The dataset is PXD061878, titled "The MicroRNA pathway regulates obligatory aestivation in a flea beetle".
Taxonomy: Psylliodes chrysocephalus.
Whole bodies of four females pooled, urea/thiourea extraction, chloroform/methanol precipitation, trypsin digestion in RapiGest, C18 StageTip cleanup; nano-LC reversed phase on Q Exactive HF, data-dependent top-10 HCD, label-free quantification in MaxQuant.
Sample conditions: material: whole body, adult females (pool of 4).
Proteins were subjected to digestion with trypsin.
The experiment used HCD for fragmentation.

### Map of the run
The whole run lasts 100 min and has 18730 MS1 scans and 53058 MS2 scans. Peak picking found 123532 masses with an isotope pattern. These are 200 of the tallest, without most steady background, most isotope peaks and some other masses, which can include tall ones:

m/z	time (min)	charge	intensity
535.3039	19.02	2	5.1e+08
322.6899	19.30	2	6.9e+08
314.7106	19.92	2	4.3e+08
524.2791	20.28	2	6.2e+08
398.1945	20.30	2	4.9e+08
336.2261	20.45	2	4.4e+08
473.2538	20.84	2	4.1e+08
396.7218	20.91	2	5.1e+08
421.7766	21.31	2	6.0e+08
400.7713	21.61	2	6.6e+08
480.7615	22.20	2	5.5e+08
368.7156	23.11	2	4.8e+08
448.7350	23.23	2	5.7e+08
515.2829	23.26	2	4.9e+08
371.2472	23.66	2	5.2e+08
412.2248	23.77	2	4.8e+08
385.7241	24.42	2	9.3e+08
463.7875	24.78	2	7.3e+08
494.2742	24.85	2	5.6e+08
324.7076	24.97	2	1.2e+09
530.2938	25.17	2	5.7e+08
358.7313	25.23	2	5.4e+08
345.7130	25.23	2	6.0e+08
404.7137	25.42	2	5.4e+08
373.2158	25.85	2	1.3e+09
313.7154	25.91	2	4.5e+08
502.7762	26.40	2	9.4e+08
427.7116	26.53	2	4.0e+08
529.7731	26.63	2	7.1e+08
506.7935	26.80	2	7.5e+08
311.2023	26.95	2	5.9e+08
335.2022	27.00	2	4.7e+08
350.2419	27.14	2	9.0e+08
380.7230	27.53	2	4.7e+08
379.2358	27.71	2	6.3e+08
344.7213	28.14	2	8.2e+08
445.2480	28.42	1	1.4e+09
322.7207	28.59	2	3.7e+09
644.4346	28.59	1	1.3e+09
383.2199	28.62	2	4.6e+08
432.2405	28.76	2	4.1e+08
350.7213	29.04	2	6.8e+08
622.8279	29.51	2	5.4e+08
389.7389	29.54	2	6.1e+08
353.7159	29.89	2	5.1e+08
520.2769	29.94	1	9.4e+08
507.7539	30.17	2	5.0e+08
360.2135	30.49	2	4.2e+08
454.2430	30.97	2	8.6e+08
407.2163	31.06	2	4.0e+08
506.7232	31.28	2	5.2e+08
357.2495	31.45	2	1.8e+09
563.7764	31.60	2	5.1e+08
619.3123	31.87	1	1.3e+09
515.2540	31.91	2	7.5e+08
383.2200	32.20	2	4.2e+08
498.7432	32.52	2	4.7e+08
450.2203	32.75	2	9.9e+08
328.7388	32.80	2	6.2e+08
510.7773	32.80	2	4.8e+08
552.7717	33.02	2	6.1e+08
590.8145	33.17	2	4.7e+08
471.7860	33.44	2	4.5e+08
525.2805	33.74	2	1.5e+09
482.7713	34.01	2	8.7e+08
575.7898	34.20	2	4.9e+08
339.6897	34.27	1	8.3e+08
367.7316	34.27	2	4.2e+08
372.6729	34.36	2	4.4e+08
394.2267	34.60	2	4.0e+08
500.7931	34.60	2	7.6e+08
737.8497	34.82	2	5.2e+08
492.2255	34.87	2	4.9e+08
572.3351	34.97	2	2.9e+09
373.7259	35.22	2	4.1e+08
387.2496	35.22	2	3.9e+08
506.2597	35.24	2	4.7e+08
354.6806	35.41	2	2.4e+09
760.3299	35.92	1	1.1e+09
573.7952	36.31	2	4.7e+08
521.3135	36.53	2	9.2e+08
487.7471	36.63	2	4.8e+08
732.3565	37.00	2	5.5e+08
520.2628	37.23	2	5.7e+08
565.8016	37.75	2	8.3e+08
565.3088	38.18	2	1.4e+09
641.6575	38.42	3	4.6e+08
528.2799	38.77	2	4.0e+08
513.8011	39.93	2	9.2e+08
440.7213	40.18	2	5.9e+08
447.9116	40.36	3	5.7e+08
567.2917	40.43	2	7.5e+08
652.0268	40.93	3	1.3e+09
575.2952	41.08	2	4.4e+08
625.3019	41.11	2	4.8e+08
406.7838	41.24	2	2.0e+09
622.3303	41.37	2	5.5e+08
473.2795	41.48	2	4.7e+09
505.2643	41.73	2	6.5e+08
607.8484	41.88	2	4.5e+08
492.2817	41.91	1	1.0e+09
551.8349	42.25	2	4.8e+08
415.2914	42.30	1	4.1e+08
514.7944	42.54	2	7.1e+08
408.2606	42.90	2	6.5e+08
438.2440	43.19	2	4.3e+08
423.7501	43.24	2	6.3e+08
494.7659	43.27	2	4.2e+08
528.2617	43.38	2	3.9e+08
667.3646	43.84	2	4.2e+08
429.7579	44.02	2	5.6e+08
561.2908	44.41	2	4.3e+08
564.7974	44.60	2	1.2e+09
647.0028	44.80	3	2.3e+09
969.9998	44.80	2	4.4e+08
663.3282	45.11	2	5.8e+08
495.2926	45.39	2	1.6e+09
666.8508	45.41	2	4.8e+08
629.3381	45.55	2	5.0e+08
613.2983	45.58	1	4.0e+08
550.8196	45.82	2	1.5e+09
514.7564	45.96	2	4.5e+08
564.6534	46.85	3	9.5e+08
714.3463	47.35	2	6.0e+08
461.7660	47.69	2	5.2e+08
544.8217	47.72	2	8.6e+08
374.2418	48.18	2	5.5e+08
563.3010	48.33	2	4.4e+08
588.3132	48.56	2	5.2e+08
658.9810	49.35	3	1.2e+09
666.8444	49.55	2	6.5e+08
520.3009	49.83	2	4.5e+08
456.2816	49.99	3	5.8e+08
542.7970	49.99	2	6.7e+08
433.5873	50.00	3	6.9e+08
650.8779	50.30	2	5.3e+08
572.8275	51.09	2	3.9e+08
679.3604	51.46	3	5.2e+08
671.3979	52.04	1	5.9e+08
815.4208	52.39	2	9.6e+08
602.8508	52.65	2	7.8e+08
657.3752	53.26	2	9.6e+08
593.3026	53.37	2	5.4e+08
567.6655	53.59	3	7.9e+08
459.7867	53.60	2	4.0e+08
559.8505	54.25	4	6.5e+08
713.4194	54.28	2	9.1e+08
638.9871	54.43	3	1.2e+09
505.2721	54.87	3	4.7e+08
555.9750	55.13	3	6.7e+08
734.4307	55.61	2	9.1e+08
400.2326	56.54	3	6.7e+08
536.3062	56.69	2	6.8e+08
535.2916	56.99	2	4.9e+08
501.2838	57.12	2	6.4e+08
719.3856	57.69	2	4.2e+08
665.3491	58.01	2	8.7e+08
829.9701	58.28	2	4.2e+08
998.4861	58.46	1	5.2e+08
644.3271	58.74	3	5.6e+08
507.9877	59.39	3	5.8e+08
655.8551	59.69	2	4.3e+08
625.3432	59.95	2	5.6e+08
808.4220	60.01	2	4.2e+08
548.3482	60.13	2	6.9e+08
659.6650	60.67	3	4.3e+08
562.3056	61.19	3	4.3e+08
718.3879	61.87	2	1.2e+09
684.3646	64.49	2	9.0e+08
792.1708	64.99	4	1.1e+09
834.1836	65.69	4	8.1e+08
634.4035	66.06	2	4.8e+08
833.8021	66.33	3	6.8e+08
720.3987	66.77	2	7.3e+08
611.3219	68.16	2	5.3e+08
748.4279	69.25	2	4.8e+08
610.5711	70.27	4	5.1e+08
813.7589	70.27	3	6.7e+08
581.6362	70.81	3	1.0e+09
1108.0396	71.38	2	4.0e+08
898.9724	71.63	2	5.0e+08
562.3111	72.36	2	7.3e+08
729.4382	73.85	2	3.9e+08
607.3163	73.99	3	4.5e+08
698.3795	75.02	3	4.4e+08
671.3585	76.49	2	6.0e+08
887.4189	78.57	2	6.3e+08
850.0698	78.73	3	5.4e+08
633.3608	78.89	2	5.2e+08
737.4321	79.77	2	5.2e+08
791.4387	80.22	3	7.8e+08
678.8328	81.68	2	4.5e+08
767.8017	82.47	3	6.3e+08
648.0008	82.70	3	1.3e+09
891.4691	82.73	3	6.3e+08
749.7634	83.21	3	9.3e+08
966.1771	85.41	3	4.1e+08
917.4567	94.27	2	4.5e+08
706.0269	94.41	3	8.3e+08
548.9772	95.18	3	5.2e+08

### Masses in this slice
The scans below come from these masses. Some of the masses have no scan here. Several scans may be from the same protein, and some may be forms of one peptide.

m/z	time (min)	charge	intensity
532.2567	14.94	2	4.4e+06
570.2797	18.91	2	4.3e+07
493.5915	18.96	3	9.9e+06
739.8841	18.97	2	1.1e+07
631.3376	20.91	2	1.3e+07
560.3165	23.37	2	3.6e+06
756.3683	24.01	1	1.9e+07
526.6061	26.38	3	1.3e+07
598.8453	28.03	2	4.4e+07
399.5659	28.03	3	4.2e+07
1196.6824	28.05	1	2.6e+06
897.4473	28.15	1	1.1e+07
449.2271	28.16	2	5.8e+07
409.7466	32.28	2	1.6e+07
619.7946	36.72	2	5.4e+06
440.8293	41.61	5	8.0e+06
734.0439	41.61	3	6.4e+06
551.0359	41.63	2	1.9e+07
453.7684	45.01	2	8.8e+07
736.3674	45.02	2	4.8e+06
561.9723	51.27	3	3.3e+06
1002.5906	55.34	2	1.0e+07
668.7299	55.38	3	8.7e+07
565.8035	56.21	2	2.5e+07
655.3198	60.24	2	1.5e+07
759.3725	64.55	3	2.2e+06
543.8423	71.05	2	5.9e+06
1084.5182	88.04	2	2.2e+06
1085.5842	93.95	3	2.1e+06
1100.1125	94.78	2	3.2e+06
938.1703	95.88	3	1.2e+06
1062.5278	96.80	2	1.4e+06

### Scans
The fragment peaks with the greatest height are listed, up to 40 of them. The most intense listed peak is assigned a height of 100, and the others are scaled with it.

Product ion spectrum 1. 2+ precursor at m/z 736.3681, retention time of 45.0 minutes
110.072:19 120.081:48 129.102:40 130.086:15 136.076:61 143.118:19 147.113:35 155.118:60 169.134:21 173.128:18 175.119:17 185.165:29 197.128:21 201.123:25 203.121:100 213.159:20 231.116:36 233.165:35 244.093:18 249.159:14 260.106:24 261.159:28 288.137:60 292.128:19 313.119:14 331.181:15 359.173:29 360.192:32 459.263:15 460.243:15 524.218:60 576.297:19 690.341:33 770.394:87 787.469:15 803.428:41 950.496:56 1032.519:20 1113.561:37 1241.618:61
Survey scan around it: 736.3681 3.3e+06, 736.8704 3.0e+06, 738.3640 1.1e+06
Suggested sequence: VMGAYFLNSNEVK
Confidence: 99%
Fragment assignments: 120.08 imm. F | 129.10 y1-18 | 130.09 y1-17 | 136.08 imm. Y | 147.11 y1 | 203.12 a2 | 231.12 b2 | 233.17 FL-28 internal | 244.09 NE internal | 260.11 MGA internal | 261.16 FL internal | 288.14 b3 | 292.13 GAY internal | 331.18 a4 | 359.17 b4 | 576.30 y5 | 690.34 y6 | 803.43 y7 | 950.50 y8 | 1113.56 y9 | 1241.62 y11

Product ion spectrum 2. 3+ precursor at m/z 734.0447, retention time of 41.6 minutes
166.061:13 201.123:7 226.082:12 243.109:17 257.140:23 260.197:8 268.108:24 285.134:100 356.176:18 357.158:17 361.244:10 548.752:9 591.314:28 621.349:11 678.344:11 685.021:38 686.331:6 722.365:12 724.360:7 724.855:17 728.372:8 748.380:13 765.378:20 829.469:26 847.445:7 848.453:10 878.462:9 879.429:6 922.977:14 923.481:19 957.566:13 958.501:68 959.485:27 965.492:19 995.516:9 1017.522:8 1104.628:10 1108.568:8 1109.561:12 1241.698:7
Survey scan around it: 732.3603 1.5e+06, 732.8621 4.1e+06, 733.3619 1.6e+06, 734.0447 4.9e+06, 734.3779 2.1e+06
Suggested sequence: FHANFDVQHFKPEEITIK
Confidence: 90%
Fragment assignments: 257.14 a2 | 260.20 y2 | 285.13 b2 | 356.18 b3 | 361.24 y3 | 548.75 b9^2+ | 621.35 y10^2+ | 685.02 y17^3+ | 686.33 b11^2+ | 728.37 precursor-17^3+ | 829.47 y7 | 922.98 y15^2+ | 923.48 y15^2+ isotope | 957.57 y8 | 958.50 y16^2+ | 1104.63 y9 | 1241.70 y10

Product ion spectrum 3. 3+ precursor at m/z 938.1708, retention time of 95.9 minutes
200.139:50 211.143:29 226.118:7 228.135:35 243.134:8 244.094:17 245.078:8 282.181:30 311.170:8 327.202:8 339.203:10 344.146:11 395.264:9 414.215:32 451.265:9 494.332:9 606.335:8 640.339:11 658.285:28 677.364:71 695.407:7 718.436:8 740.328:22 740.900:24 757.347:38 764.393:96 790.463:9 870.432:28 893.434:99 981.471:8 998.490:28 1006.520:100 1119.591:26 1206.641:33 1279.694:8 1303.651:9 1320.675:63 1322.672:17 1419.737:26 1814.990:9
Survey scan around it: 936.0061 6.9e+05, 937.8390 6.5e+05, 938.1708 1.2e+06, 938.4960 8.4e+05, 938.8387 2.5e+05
Suggested sequence: NLWDEVIQPLALVNSLLESPEYLR picked at isotope +1
Confidence: 99%
Fragment assignments: 200.14 a2 | 211.14 PL internal | 226.12 QP internal | 228.14 b2 | 243.13 LE internal | 245.08 DE internal | 282.18 PLA internal | 327.20 LVN internal | 339.20 IQP internal | 344.15 DEV internal | 395.26 PLAL internal | 414.22 b3 | 451.27 y3 | 494.33 PLALV internal | 658.29 b5 | 677.36 y5 | 740.33 b6-17 | 757.35 b6 | 764.39 y6 | 870.43 b7 | 893.43 y7 | 981.47 b8-17 | 998.49 b8 | 1006.52 y8 | 1119.59 y9 | 1206.64 y10 | 1303.65 y11-17 | 1320.68 y11 | 1419.74 y12

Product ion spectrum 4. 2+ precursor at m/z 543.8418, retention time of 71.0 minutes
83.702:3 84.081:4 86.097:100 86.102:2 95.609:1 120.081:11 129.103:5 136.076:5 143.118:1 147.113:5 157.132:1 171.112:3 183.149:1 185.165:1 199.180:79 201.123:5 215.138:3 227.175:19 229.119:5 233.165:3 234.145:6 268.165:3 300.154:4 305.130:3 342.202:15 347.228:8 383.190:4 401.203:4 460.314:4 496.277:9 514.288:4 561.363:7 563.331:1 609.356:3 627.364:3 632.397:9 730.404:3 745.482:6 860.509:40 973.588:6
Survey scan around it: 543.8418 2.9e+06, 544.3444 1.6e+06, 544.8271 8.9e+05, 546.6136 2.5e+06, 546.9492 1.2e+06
Suggested sequence: IIDLATLLSK
Confidence: 99%
Fragment assignments: 84.08 imm. K-17 | 86.10 imm. L/I | 129.10 y1-18 | 147.11 y1 | 199.18 a2 | 201.12 LS internal | 215.14 TL internal | 227.18 b2 | 229.12 ID internal | 234.15 y2 | 300.15 DLA internal | 342.20 b3 | 347.23 y3 | 401.20 DLAT internal | 460.31 y4 | 561.36 y5 | 609.36 b6-18 | 627.36 b6 | 632.40 y6 | 745.48 y7 | 860.51 y8 | 973.59 y9

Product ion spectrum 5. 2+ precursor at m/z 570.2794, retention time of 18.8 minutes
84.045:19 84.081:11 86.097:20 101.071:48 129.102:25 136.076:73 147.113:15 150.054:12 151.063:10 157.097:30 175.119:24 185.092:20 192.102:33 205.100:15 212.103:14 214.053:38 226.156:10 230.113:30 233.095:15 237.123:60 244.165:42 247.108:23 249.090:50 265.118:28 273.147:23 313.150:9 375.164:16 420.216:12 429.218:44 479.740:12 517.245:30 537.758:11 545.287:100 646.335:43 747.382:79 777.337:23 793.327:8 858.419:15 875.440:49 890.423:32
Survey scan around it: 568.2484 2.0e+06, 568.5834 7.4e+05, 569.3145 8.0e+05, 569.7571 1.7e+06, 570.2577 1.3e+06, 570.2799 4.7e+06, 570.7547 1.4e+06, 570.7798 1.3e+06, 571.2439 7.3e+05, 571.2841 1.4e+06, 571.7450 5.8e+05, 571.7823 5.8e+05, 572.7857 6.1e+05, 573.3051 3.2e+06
Suggested sequence: YTQTTPLC[+57.0215]R
Confidence: 99%
Fragment assignments: 84.05 imm. Q-17 | 86.10 imm. L/I | 101.07 imm. Q | 136.08 imm. Y | 175.12 y1 | 212.10 TQ-18 internal | 230.11 TQ internal | 237.12 a2 | 247.11 b2-18 | 265.12 b2 | 273.15 y4^2+ | 375.16 b3-18 | 429.22 y7-18^2+ | 479.74 y8-18^2+ | 545.29 y4 | 646.34 y5 | 747.38 y6 | 858.42 y7-17 | 875.44 y7

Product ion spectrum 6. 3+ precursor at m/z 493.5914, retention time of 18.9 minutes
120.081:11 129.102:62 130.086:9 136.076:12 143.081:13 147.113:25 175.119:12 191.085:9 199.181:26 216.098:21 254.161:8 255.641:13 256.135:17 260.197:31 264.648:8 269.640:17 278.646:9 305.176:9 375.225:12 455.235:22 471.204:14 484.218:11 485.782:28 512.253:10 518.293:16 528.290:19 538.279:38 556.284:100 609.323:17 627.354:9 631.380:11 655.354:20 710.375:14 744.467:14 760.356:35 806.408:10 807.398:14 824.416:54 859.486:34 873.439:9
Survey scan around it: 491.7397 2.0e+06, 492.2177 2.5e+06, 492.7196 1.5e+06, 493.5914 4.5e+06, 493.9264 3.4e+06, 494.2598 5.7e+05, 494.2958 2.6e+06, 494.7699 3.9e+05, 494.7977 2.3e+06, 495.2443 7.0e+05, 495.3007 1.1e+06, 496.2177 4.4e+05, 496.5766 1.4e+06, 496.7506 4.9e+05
Suggested sequence: RPSNTVNTAYDLK
Confidence: 99%
Fragment assignments: 129.10 y1-18 | 130.09 y1-17 | 136.08 imm. Y | 147.11 y1 | 216.10 NT internal | 254.16 b2 | 260.20 y2 | 269.64 b5-18^2+ | 278.65 b5^2+ | 375.23 y3 | 455.24 b4 | 528.29 a5 | 556.28 b5 | 609.32 y5 | 627.35 a6 | 655.35 b6 | 710.38 y6 | 806.41 y7-18 | 824.42 y7

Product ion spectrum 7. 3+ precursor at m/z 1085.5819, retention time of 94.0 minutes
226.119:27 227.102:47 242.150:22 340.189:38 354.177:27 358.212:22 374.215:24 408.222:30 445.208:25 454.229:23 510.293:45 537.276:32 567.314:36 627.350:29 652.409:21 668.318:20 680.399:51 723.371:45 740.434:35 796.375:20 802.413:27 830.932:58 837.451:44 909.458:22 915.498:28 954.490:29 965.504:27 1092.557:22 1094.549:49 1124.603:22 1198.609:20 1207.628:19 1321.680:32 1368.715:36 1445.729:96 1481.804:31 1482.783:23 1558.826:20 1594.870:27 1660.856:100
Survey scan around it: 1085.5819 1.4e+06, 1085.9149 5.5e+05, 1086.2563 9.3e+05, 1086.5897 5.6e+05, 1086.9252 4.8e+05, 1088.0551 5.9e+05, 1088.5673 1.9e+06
Suggested sequence: GIPELGLPAFEPFIIPEINLEQGTSALNFK
Confidence: 90%
Fragment assignments: 227.10 PE internal | 340.19 y6^2+ | 358.21 PFI internal | 408.22 y3 | 445.21 PAFE internal | 454.23 PEIN internal | 510.29 b5 | 567.31 b6 | 680.40 b7 | 830.93 y15^2+ | 837.45 y8 | 965.50 y9 | 1094.55 y10 | 1124.60 b11 | 1207.63 y11 | 1321.68 y12 | 1368.72 b13 | 1481.80 b14 | 1594.87 b15 | 1660.86 y15

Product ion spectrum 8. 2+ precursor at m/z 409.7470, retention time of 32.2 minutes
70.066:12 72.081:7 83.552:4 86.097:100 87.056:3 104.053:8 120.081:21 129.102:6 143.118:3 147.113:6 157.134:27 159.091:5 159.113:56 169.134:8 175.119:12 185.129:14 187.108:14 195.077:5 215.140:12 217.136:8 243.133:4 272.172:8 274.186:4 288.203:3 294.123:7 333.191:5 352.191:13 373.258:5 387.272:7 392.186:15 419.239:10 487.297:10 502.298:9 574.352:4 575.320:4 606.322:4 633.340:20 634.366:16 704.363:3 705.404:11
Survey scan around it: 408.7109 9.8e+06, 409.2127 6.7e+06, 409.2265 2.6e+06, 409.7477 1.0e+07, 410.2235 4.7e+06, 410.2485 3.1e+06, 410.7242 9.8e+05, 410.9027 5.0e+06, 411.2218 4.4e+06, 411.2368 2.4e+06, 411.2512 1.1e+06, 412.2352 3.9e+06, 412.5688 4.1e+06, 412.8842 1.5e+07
Suggested sequence: LAFNVVR
Confidence: 99%
Fragment assignments: 72.08 imm. V | 86.10 imm. L/I | 87.06 imm. N | 120.08 imm. F | 157.13 a2 | 175.12 y1 | 185.13 b2 | 274.19 y2 | 373.26 y3 | 487.30 y4 | 634.37 y5 | 705.40 y6

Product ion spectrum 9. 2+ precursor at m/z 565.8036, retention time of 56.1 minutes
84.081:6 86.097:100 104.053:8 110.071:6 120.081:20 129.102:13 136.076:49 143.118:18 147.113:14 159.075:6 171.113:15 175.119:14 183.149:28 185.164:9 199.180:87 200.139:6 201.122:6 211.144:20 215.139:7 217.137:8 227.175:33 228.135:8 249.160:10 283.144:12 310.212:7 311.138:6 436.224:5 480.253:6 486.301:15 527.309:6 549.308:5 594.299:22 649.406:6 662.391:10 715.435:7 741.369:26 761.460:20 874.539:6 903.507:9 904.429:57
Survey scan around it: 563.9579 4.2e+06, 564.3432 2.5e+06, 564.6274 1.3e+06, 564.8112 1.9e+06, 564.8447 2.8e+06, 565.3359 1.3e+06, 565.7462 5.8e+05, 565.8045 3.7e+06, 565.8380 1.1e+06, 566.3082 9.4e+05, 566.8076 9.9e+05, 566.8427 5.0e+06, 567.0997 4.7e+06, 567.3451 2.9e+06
Suggested sequence: LLYFNFTGR
Confidence: 65%
Close rivals: LIYFNFTGR [35%]
Leucine and isoleucine cannot be told apart here.
Fragment assignments, assuming the first: 86.10 imm. L/I | 120.08 imm. F | 136.08 imm. Y | 159.08 TG internal | 175.12 y1 | 199.18 a2 | 227.18 b2 | 283.14 YF-28 internal | 311.14 YF internal | 480.25 y4 | 594.30 y5 | 741.37 y6 | 904.43 y7

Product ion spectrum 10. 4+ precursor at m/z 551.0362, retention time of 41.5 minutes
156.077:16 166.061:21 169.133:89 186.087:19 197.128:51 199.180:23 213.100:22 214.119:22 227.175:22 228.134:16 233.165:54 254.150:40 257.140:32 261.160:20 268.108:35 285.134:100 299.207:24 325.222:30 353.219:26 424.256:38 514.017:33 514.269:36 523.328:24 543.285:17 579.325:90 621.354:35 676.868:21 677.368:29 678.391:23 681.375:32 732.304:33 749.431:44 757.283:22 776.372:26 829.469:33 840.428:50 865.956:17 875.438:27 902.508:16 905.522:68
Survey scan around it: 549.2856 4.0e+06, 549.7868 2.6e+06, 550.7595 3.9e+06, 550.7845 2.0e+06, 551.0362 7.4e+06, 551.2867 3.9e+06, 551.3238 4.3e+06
Suggested sequence: FHANFDVQHFKPEEITIK picked at isotope +1
Confidence: 85%
Fragment assignments: 257.14 a2 | 285.13 b2 | 514.02 y17^4+ | 514.27 y17^4+ isotope | 621.35 y10^2+ | 676.87 y11-17^2+ | 677.37 y11-17^2+ isotope | 732.30 b6 | 829.47 y7 | 865.96 y14^2+

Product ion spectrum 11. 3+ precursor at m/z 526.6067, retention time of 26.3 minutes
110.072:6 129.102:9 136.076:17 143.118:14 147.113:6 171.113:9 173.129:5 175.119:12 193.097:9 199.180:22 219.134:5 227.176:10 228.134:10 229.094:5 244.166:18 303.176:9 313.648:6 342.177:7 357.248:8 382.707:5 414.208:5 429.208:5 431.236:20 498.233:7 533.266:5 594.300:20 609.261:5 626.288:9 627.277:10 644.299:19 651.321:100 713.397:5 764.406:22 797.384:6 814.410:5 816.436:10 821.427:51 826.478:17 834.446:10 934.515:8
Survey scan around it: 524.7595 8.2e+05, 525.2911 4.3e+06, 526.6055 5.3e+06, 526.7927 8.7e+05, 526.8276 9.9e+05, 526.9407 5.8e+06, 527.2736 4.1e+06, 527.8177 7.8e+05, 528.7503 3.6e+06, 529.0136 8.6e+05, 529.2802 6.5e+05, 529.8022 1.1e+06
Suggested sequence: NNKGETGIFEVIEK
Confidence: 45%
Fragment assignments: 129.10 y1-18 | 147.11 y1 | 229.09 b2 | 313.65 b6-18^2+ | 382.71 y6^2+ | 414.21 b4 | 429.21 NKGE internal | 626.29 b6-18 | 627.28 b6-17 | 644.30 b6 | 764.41 y6 | 797.38 b8-17 | 814.41 b8 | 934.52 y8

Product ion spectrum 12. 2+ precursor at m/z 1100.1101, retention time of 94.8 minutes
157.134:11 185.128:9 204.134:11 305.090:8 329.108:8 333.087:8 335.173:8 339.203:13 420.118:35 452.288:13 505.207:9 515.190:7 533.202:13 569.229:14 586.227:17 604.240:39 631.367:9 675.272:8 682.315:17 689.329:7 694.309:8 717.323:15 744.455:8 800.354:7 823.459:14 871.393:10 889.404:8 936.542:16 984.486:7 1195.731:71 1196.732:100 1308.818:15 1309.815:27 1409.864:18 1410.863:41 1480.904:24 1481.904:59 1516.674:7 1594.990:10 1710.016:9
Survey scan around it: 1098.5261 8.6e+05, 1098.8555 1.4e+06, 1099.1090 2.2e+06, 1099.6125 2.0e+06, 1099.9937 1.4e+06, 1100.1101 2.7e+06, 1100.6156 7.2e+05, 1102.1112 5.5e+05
Suggested sequence: AISGC[+57.0215]DIATLPIQLIEELIK picked at isotope +2
Confidence: 90%
Fragment assignments: 157.13 a2 | 185.13 b2 | 305.09 SGC[+57.0215] internal | 333.09 GC[+57.0215]D internal | 339.20 PIQ internal | 420.12 SGC[+57.0215]D internal | 452.29 LPIQ internal | 586.23 b6-18 | 604.24 b6 | 631.37 y5 | 689.33 a7 | 717.32 b7 | 744.46 y6 | 871.39 b9-18 | 889.40 b9 | 984.49 b10-18 | 1195.73 y10 | 1196.73 y10 isotope | 1308.82 y11 | 1309.82 y11 isotope | 1409.86 y12 | 1410.86 y12 isotope | 1480.90 y13 | 1481.90 y13 isotope

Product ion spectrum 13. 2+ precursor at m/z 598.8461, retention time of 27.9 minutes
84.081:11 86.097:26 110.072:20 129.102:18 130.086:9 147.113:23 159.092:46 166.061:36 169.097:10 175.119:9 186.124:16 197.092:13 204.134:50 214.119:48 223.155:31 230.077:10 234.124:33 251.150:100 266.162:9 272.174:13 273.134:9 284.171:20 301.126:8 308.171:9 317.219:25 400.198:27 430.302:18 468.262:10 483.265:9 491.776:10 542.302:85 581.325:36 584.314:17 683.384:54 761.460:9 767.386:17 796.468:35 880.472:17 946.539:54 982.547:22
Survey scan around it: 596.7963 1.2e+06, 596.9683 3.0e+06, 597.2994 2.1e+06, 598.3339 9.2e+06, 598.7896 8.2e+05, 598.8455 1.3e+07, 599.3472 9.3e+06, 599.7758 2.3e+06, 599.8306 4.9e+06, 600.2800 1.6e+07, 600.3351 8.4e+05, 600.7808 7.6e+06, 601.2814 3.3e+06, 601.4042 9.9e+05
Suggested sequence: LHGQMTVLLGK
Confidence: 99%
Fragment assignments: 84.08 imm. K-17 | 86.10 imm. L/I | 110.07 imm. H | 129.10 y1-18 | 130.09 y1-17 | 147.11 y1 | 186.12 y2-18 | 204.13 y2 | 223.16 a2 | 251.15 b2 | 308.17 b3 | 317.22 y3 | 430.30 y4 | 542.30 y10^2+ | 761.46 y7 | 767.39 b7 | 880.47 b8 | 946.54 y9

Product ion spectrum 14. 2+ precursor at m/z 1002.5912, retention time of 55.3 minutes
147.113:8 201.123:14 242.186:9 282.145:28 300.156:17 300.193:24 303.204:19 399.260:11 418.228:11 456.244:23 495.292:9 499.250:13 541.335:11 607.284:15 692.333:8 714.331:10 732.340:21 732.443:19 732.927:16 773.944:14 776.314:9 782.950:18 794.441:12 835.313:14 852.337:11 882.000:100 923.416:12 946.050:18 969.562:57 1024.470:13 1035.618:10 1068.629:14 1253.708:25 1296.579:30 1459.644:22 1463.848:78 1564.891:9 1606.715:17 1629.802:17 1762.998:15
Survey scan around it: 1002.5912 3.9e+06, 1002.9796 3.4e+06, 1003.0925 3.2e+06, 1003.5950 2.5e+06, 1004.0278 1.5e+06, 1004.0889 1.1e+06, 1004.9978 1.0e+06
Suggested sequence: IKPTTPIGQVPVLEIDGVK
Confidence: 99%
Fragment assignments: 147.11 y1 | 242.19 b2 | 282.15 PTT-18 internal | 300.16 PTT internal | 303.20 y3 | 418.23 y4 | 495.29 PIGQV internal | 541.34 b5 | 773.94 y15-18^2+ | 782.95 y15^2+ | 882.00 y17^2+ | 946.05 y18^2+ | 969.56 y9 | 1035.62 b10 | 1068.63 y10 | 1253.71 y12 | 1463.85 y14 | 1564.89 y15 | 1763.00 y17
Probably mixed in: SLVVFYGSQTGTGEEFAGR [z=2] - 201.12 b2 | 300.19 b3 | 399.26 b4 | 923.42 y9 | 1024.47 y10 | 1296.58 y13 | 1459.64 y14 | 1606.72 y15

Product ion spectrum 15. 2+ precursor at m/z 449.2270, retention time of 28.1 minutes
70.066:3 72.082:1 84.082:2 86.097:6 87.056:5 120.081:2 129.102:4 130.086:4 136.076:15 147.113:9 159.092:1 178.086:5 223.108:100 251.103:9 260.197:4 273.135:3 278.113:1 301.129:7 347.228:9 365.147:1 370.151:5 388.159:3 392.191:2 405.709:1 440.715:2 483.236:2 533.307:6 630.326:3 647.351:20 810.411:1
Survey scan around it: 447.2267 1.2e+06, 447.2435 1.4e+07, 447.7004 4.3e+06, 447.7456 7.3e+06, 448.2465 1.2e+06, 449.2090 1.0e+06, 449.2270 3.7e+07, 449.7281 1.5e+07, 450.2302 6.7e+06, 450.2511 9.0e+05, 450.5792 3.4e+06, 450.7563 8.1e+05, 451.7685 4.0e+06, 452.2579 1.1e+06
Suggested sequence: SYNWSIK
Confidence: 99%
Fragment assignments: 84.08 imm. K-17 | 86.10 imm. L/I | 87.06 imm. N | 129.10 y1-18 | 130.09 y1-17 | 136.08 imm. Y | 147.11 y1 | 159.09 imm. W | 223.11 a2 | 251.10 b2 | 260.20 y2 | 273.14 NW-28 internal | 278.11 YN internal | 301.13 NW internal | 347.23 y3 | 365.15 b3 | 370.15 NWS-18 internal | 388.16 NWS internal | 405.71 y6^2+ | 440.72 precursor-17^2+ | 533.31 y4 | 630.33 y5-17 | 647.35 y5 | 810.41 y6

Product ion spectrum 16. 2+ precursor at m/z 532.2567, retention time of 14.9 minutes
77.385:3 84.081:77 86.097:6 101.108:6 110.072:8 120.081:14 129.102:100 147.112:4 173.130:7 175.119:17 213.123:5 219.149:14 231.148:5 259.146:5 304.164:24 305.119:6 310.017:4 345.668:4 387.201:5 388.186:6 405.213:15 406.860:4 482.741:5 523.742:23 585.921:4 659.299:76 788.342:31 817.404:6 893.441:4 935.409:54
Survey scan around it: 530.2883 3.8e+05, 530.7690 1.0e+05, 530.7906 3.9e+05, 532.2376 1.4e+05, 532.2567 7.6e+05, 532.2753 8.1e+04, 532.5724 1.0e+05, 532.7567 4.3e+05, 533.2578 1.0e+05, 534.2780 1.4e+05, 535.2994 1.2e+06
Suggested sequence: KFEPEEER
Confidence: 95%
Fragment assignments: 84.08 imm. K-17 | 101.11 a1 | 120.08 imm. F | 175.12 y1 | 259.15 b2-17 | 304.16 y2 | 387.20 b3-18 | 388.19 b3-17 | 405.21 b3 | 523.74 precursor-17^2+ | 659.30 y5 | 788.34 y6 | 935.41 y7

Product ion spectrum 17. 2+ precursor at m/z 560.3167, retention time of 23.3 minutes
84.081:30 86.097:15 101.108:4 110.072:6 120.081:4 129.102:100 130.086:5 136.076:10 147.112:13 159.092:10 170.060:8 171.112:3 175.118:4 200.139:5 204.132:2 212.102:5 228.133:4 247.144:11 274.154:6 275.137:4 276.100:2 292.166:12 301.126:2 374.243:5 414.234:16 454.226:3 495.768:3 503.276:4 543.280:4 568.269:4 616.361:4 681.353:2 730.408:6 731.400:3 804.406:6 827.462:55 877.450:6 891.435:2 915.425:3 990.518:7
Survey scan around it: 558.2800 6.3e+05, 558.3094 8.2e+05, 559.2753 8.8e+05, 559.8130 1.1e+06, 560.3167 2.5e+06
Suggested sequence: KYPNLENLK picked at isotope +1
Confidence: 99%
Fragment assignments: 84.08 imm. K-17 | 86.10 imm. L/I | 101.11 a1 | 129.10 y1-18 | 130.09 y1-17 | 136.08 imm. Y | 147.11 y1 | 200.14 NL-28 internal | 212.10 PN internal | 228.13 NL internal | 274.15 b2-18 | 275.14 b2-17 | 292.17 b2 | 374.24 y3 | 414.23 y7^2+ | 454.23 PNLE internal | 495.77 y8^2+ | 503.28 y4 | 568.27 PNLEN internal | 616.36 y5 | 681.35 PNLENL internal | 730.41 y6 | 827.46 y7 | 990.52 y8

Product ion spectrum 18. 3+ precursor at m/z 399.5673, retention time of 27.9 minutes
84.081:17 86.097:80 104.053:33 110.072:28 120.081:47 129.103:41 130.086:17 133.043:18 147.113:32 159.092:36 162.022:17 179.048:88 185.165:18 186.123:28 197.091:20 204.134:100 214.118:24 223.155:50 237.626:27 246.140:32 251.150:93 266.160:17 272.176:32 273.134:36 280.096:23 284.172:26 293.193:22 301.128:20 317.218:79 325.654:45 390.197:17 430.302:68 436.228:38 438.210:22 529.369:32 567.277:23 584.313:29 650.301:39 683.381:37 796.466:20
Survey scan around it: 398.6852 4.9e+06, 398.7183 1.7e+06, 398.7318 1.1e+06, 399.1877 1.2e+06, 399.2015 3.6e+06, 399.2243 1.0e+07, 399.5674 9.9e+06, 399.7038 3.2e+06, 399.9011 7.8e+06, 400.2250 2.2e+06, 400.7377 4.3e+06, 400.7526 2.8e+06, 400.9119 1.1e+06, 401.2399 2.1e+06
Same neutral mass as scan 13, in a different charge state and at about the same time. Shared peaks include that scan's b2, y1, y2, y3 and y4.
Suggested sequence: LHGQMTVLLGK
Confidence: 99%
Fragment assignments: 84.08 imm. K-17 | 86.10 imm. L/I | 104.05 imm. M | 110.07 imm. H | 129.10 y1-18 | 130.09 y1-17 | 147.11 y1 | 186.12 y2-18 | 204.13 y2 | 223.16 a2 | 251.15 b2 | 317.22 y3 | 325.65 b6-18^2+ | 430.30 y4 | 436.23 b4 | 529.37 y5 | 650.30 b6-18

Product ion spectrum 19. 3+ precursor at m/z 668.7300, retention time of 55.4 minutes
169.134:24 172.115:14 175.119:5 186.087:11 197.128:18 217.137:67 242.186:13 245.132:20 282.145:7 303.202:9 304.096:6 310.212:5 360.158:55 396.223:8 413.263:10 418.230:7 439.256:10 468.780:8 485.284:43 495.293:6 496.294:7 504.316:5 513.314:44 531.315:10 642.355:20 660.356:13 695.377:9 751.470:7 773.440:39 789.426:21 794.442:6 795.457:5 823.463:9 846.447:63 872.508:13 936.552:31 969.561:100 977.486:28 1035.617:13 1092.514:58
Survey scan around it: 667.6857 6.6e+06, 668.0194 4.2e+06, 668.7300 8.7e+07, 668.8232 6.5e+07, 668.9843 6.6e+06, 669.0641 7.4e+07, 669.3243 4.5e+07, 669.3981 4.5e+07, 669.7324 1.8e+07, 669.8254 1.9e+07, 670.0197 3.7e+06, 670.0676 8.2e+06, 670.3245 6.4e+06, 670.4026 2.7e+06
Same neutral mass as scan 14, at another charge and at about the same time. Recurring here: that scan's b2, b10, y3, y4 and y9.
Suggested sequence: IKPTTPIGQVPVLEIDGVK
Confidence: 99%
Fragment assignments: 242.19 b2 | 303.20 y3 | 310.21 PVL internal | 396.22 PIGQ internal | 418.23 y4 | 439.26 PVLE internal | 468.78 b9^2+ | 485.28 y9^2+ | 495.29 PIGQV internal | 531.32 y5 | 660.36 y6 | 751.47 b7 | 773.44 y7 | 872.51 y8 | 936.55 b9 | 969.56 y9 | 1035.62 b10

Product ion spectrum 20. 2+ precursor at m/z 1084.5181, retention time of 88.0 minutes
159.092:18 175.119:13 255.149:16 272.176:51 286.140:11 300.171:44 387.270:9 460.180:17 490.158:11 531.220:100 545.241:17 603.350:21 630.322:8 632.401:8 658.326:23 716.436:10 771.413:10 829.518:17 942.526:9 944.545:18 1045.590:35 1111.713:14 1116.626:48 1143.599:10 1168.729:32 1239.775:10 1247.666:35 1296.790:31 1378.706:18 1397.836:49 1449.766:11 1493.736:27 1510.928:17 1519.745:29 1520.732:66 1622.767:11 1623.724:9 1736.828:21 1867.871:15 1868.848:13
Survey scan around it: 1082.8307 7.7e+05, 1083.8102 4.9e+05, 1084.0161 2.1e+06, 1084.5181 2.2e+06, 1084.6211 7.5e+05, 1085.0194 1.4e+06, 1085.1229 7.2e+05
Suggested sequence: WLMNEDMMATDLLSEVIR picked at isotope +1
Confidence: 99%
Fragment assignments: 159.09 imm. W | 175.12 y1 | 272.18 a2 | 300.17 b2 | 387.27 y3 | 490.16 MNED internal | 603.35 y5 | 716.44 y6 | 829.52 y7 | 944.55 y8 | 1045.59 y9 | 1116.63 y10 | 1247.67 y11 | 1378.71 y12 | 1493.74 y13 | 1622.77 y14 | 1736.83 y15 | 1867.87 y16

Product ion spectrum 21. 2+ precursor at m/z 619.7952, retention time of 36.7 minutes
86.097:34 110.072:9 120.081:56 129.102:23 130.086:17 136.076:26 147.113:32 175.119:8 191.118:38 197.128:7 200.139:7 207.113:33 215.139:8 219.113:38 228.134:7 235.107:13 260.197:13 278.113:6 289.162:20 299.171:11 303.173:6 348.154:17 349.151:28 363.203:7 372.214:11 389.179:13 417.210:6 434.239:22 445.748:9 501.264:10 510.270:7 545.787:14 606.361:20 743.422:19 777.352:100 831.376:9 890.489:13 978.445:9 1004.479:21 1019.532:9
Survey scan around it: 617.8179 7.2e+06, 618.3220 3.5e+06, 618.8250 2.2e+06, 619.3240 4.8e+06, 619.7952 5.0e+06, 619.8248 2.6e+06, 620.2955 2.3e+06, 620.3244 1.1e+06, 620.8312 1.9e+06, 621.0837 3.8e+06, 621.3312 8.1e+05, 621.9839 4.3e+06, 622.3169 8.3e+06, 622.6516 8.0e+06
Suggested sequence: AYGGIPFEDNR
Confidence: 99%
Fragment assignments: 86.10 imm. L/I | 120.08 imm. F | 136.08 imm. Y | 175.12 y1 | 207.11 a2 | 228.13 GGI internal | 235.11 b2 | 278.11 YGG internal | 289.16 y2 | 349.15 b4 | 389.18 y6^2+ | 777.35 y6 | 1004.48 y9

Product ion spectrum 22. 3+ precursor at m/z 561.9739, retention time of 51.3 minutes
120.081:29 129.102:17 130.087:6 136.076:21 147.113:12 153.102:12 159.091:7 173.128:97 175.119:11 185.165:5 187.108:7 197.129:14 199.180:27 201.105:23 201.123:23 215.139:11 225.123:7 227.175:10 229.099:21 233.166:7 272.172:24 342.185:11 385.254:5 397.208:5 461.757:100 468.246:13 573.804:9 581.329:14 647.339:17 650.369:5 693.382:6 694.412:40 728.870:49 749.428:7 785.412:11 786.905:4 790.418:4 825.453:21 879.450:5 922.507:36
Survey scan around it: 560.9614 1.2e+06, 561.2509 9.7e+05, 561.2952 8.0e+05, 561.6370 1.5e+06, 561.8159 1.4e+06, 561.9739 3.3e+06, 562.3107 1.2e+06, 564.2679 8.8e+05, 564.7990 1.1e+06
Suggested sequence: LLYFNFTGRGEPLR picked at isotope +1
Confidence: 70%
Close rivals: LIYFNFTGRGEPIR picked at isotope +1 [20%]
Leucine and isoleucine cannot be told apart here.
Fragment assignments, assuming the first: 120.08 imm. F | 136.08 imm. Y | 175.12 y1 | 199.18 a2 | 227.18 b2 | 385.25 y3 | 397.21 GEPL internal | 573.80 y10^2+ | 647.34 y11^2+ | 728.87 y12^2+ | 785.41 y13^2+

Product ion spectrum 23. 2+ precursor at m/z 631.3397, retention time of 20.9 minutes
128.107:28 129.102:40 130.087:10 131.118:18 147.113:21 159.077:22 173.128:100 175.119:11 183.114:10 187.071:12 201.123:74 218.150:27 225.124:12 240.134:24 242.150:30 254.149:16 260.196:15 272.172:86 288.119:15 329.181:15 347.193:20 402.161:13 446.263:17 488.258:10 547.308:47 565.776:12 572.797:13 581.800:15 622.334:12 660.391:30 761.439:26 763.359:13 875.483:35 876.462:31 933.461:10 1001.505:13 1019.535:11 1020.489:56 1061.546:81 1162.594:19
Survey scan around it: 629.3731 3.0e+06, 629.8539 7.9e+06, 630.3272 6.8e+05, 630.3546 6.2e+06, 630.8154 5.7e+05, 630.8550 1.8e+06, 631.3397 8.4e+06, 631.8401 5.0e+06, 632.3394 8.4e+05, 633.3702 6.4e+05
Suggested sequence: VTGENTITVEAK
Confidence: 90%
Fragment assignments: 129.10 y1-18 | 130.09 y1-17 | 147.11 y1 | 159.08 TG internal | 173.13 a2 | 183.11 b2-18 | 187.07 GE internal | 201.12 b2 | 218.15 y2 | 240.13 b3-18 | 288.12 TGE internal | 329.18 y3-18 | 347.19 y3 | 402.16 TGEN internal | 446.26 y4 | 547.31 y5 | 572.80 y11-18^2+ | 581.80 y11^2+ | 622.33 precursor-18^2+ | 660.39 y6 | 761.44 y7 | 875.48 y8 | 1061.55 y10 | 1162.59 y11

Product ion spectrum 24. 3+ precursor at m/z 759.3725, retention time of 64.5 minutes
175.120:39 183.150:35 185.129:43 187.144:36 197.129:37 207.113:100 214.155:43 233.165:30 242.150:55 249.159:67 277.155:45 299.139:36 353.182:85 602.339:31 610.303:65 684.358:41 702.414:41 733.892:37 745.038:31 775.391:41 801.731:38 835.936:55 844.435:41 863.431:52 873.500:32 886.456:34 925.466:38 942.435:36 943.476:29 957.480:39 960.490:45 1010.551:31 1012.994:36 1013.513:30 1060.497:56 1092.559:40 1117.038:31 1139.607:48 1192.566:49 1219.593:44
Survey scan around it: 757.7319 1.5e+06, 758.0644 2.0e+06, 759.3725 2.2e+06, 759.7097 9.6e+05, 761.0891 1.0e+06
Suggested sequence: SFQNEGFVLDEHNIFNPIR
Confidence: 90%
Fragment assignments: 175.12 y1 | 207.11 a2 | 684.36 y11^2+ | 733.89 y12^2+ | 835.94 y14^2+ | 873.50 y7 | 957.48 y16^2+ | 1010.55 y8 | 1012.99 y17-17^2+ | 1139.61 y9

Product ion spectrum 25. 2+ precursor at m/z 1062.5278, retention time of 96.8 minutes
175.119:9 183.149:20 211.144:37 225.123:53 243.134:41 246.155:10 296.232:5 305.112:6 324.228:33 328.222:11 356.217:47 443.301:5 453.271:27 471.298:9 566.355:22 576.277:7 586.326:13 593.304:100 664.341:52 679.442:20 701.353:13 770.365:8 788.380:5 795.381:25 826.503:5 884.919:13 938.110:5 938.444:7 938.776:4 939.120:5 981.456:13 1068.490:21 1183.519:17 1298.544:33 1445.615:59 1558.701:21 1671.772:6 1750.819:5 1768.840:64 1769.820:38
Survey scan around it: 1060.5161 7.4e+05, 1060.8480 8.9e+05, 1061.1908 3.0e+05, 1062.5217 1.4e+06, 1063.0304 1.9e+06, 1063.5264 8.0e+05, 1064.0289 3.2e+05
Suggested sequence: [+42.0106]-SLLPLLFDDSWMAPSYAR
Confidence: 99%
Fragment assignments: 175.12 y1 | 183.15 LP-28 internal | 211.14 LP internal | 225.12 b2-18 | 243.13 b2 | 246.16 y2 | 324.23 LLP internal | 328.22 a3 | 356.22 b3 | 453.27 b4 | 471.30 PLLF internal | 566.36 b5 | 576.28 y5-17 | 586.33 PLLFD internal | 593.30 y5 | 664.34 y6 | 679.44 b6 | 701.35 PLLFDD internal | 795.38 y7 | 826.50 b7 | 884.92 y15^2+ | 981.46 y8 | 1068.49 y9 | 1183.52 y10 | 1298.54 y11 | 1445.62 y12 | 1558.70 y13 | 1671.77 y14 | 1750.82 y15-18 | 1768.84 y15

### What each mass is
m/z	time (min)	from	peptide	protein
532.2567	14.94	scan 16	KFEPEEER	glutathione transferase (A0A9P0CLF4)
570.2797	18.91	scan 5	YTQTTPLC[+57.0215]R	glutathione transferase (A0A9P0CLF4)
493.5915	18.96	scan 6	RPSNTVNTAYDLK	glutathione transferase (A0A9P0CLF4)
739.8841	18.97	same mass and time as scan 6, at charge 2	RPSNTVNTAYDLK	glutathione transferase (A0A9P0CLF4)
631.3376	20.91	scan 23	VTGENTITVEAK	SHSP domain-containing protein (A0A9P0GBV1)
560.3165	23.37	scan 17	KYPNLENLK picked at isotope +1	glutathione transferase (A0A9P0CLF4)
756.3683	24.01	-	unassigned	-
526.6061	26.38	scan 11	NNKGETGIFEVIEK (only a guess)	Leucine-rich PPR motif-containing protein, mitochondrial (A0A9P0D483), if the peptide is right
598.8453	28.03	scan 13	LHGQMTVLLGK	glutathione transferase (A0A9P0CLF4)
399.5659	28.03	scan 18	LHGQMTVLLGK	glutathione transferase (A0A9P0CLF4)
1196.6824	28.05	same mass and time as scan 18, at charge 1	LHGQMTVLLGK	glutathione transferase (A0A9P0CLF4)
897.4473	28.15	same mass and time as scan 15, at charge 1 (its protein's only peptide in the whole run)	SYNWSIK	Ribosomal protein L37 (A0A9P0CES3) (rests on one peptide)
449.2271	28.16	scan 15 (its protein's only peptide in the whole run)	SYNWSIK	Ribosomal protein L37 (A0A9P0CES3) (rests on one peptide)
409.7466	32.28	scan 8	LAFNVVR	Transaldolase (A0A9P0G939)
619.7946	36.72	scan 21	AYGGIPFEDNR	glutathione transferase (A0A9P0CLF4)
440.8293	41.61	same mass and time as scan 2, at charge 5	FHANFDVQHFKPEEITIK	SHSP domain-containing protein (A0A9P0GBV1)
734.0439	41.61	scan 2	FHANFDVQHFKPEEITIK	SHSP domain-containing protein (A0A9P0GBV1)
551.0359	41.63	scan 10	FHANFDVQHFKPEEITIK picked at isotope +1	SHSP domain-containing protein (A0A9P0GBV1)
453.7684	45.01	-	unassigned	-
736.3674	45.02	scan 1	VMGAYFLNSNEVK	Transaldolase (A0A9P0G939)
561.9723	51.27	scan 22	LLYFNFTGRGEPLR picked at isotope +1 (I or L uncertain)	glutathione transferase (A0A9P0CLF4)
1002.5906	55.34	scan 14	IKPTTPIGQVPVLEIDGVK	glutathione transferase (A0A9P0CLF4)
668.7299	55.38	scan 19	IKPTTPIGQVPVLEIDGVK	glutathione transferase (A0A9P0CLF4)
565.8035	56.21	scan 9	LLYFNFTGR (I or L uncertain)	glutathione transferase (A0A9P0CLF4)
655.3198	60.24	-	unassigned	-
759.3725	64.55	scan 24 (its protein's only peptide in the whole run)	SFQNEGFVLDEHNIFNPIR	Uncharacterized protein (A0A9P0CI63) (rests on one peptide)
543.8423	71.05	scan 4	IIDLATLLSK	Leucine-rich PPR motif-containing protein, mitochondrial (A0A9P0D483)
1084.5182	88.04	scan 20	WLMNEDMMATDLLSEVIR picked at isotope +1	Transaldolase (A0A9P0G939)
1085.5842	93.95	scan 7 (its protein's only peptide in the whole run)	GIPELGLPAFEPFIIPEINLEQGTSALNFK	Uncharacterized protein (A0A9P0CHR3) (rests on one peptide)
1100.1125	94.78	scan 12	AISGC[+57.0215]DIATLPIQLIEELIK picked at isotope +2	Transaldolase (A0A9P0G939)
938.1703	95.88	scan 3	NLWDEVIQPLALVNSLLESPEYLR picked at isotope +1	SHSP domain-containing protein (A0A9P0GBV1)
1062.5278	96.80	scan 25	[+42.0106]-SLLPLLFDDSWMAPSYAR	SHSP domain-containing protein (A0A9P0GBV1)

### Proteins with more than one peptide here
- Scans 1, 8, 12 and 20: 4 peptides of Transaldolase (PSYICH_LOCUS3816, A0A9P0G939). These scans cover residues 100-106, 221-253 and 280-297 of its 319 residues.
- Scans 2, 3, 10, 23 and 25: 4 peptides of SHSP domain-containing protein (PSYICH_LOCUS5132, A0A9P0GBV1). These scans cover residues 2-19, 26-49 and 69-98 of its 178 residues.
- Scans 5, 6, 9, 13, 14, 16, 17, 18, 19, 21 and 22: 9 peptides of glutathione transferase (PSYICH_LOCUS2917, A0A9P0CLF4). These scans cover residues 7-20, 24-34, 43-70, 107-114, 122-132, 174-182 and 198-210 of its 213 residues.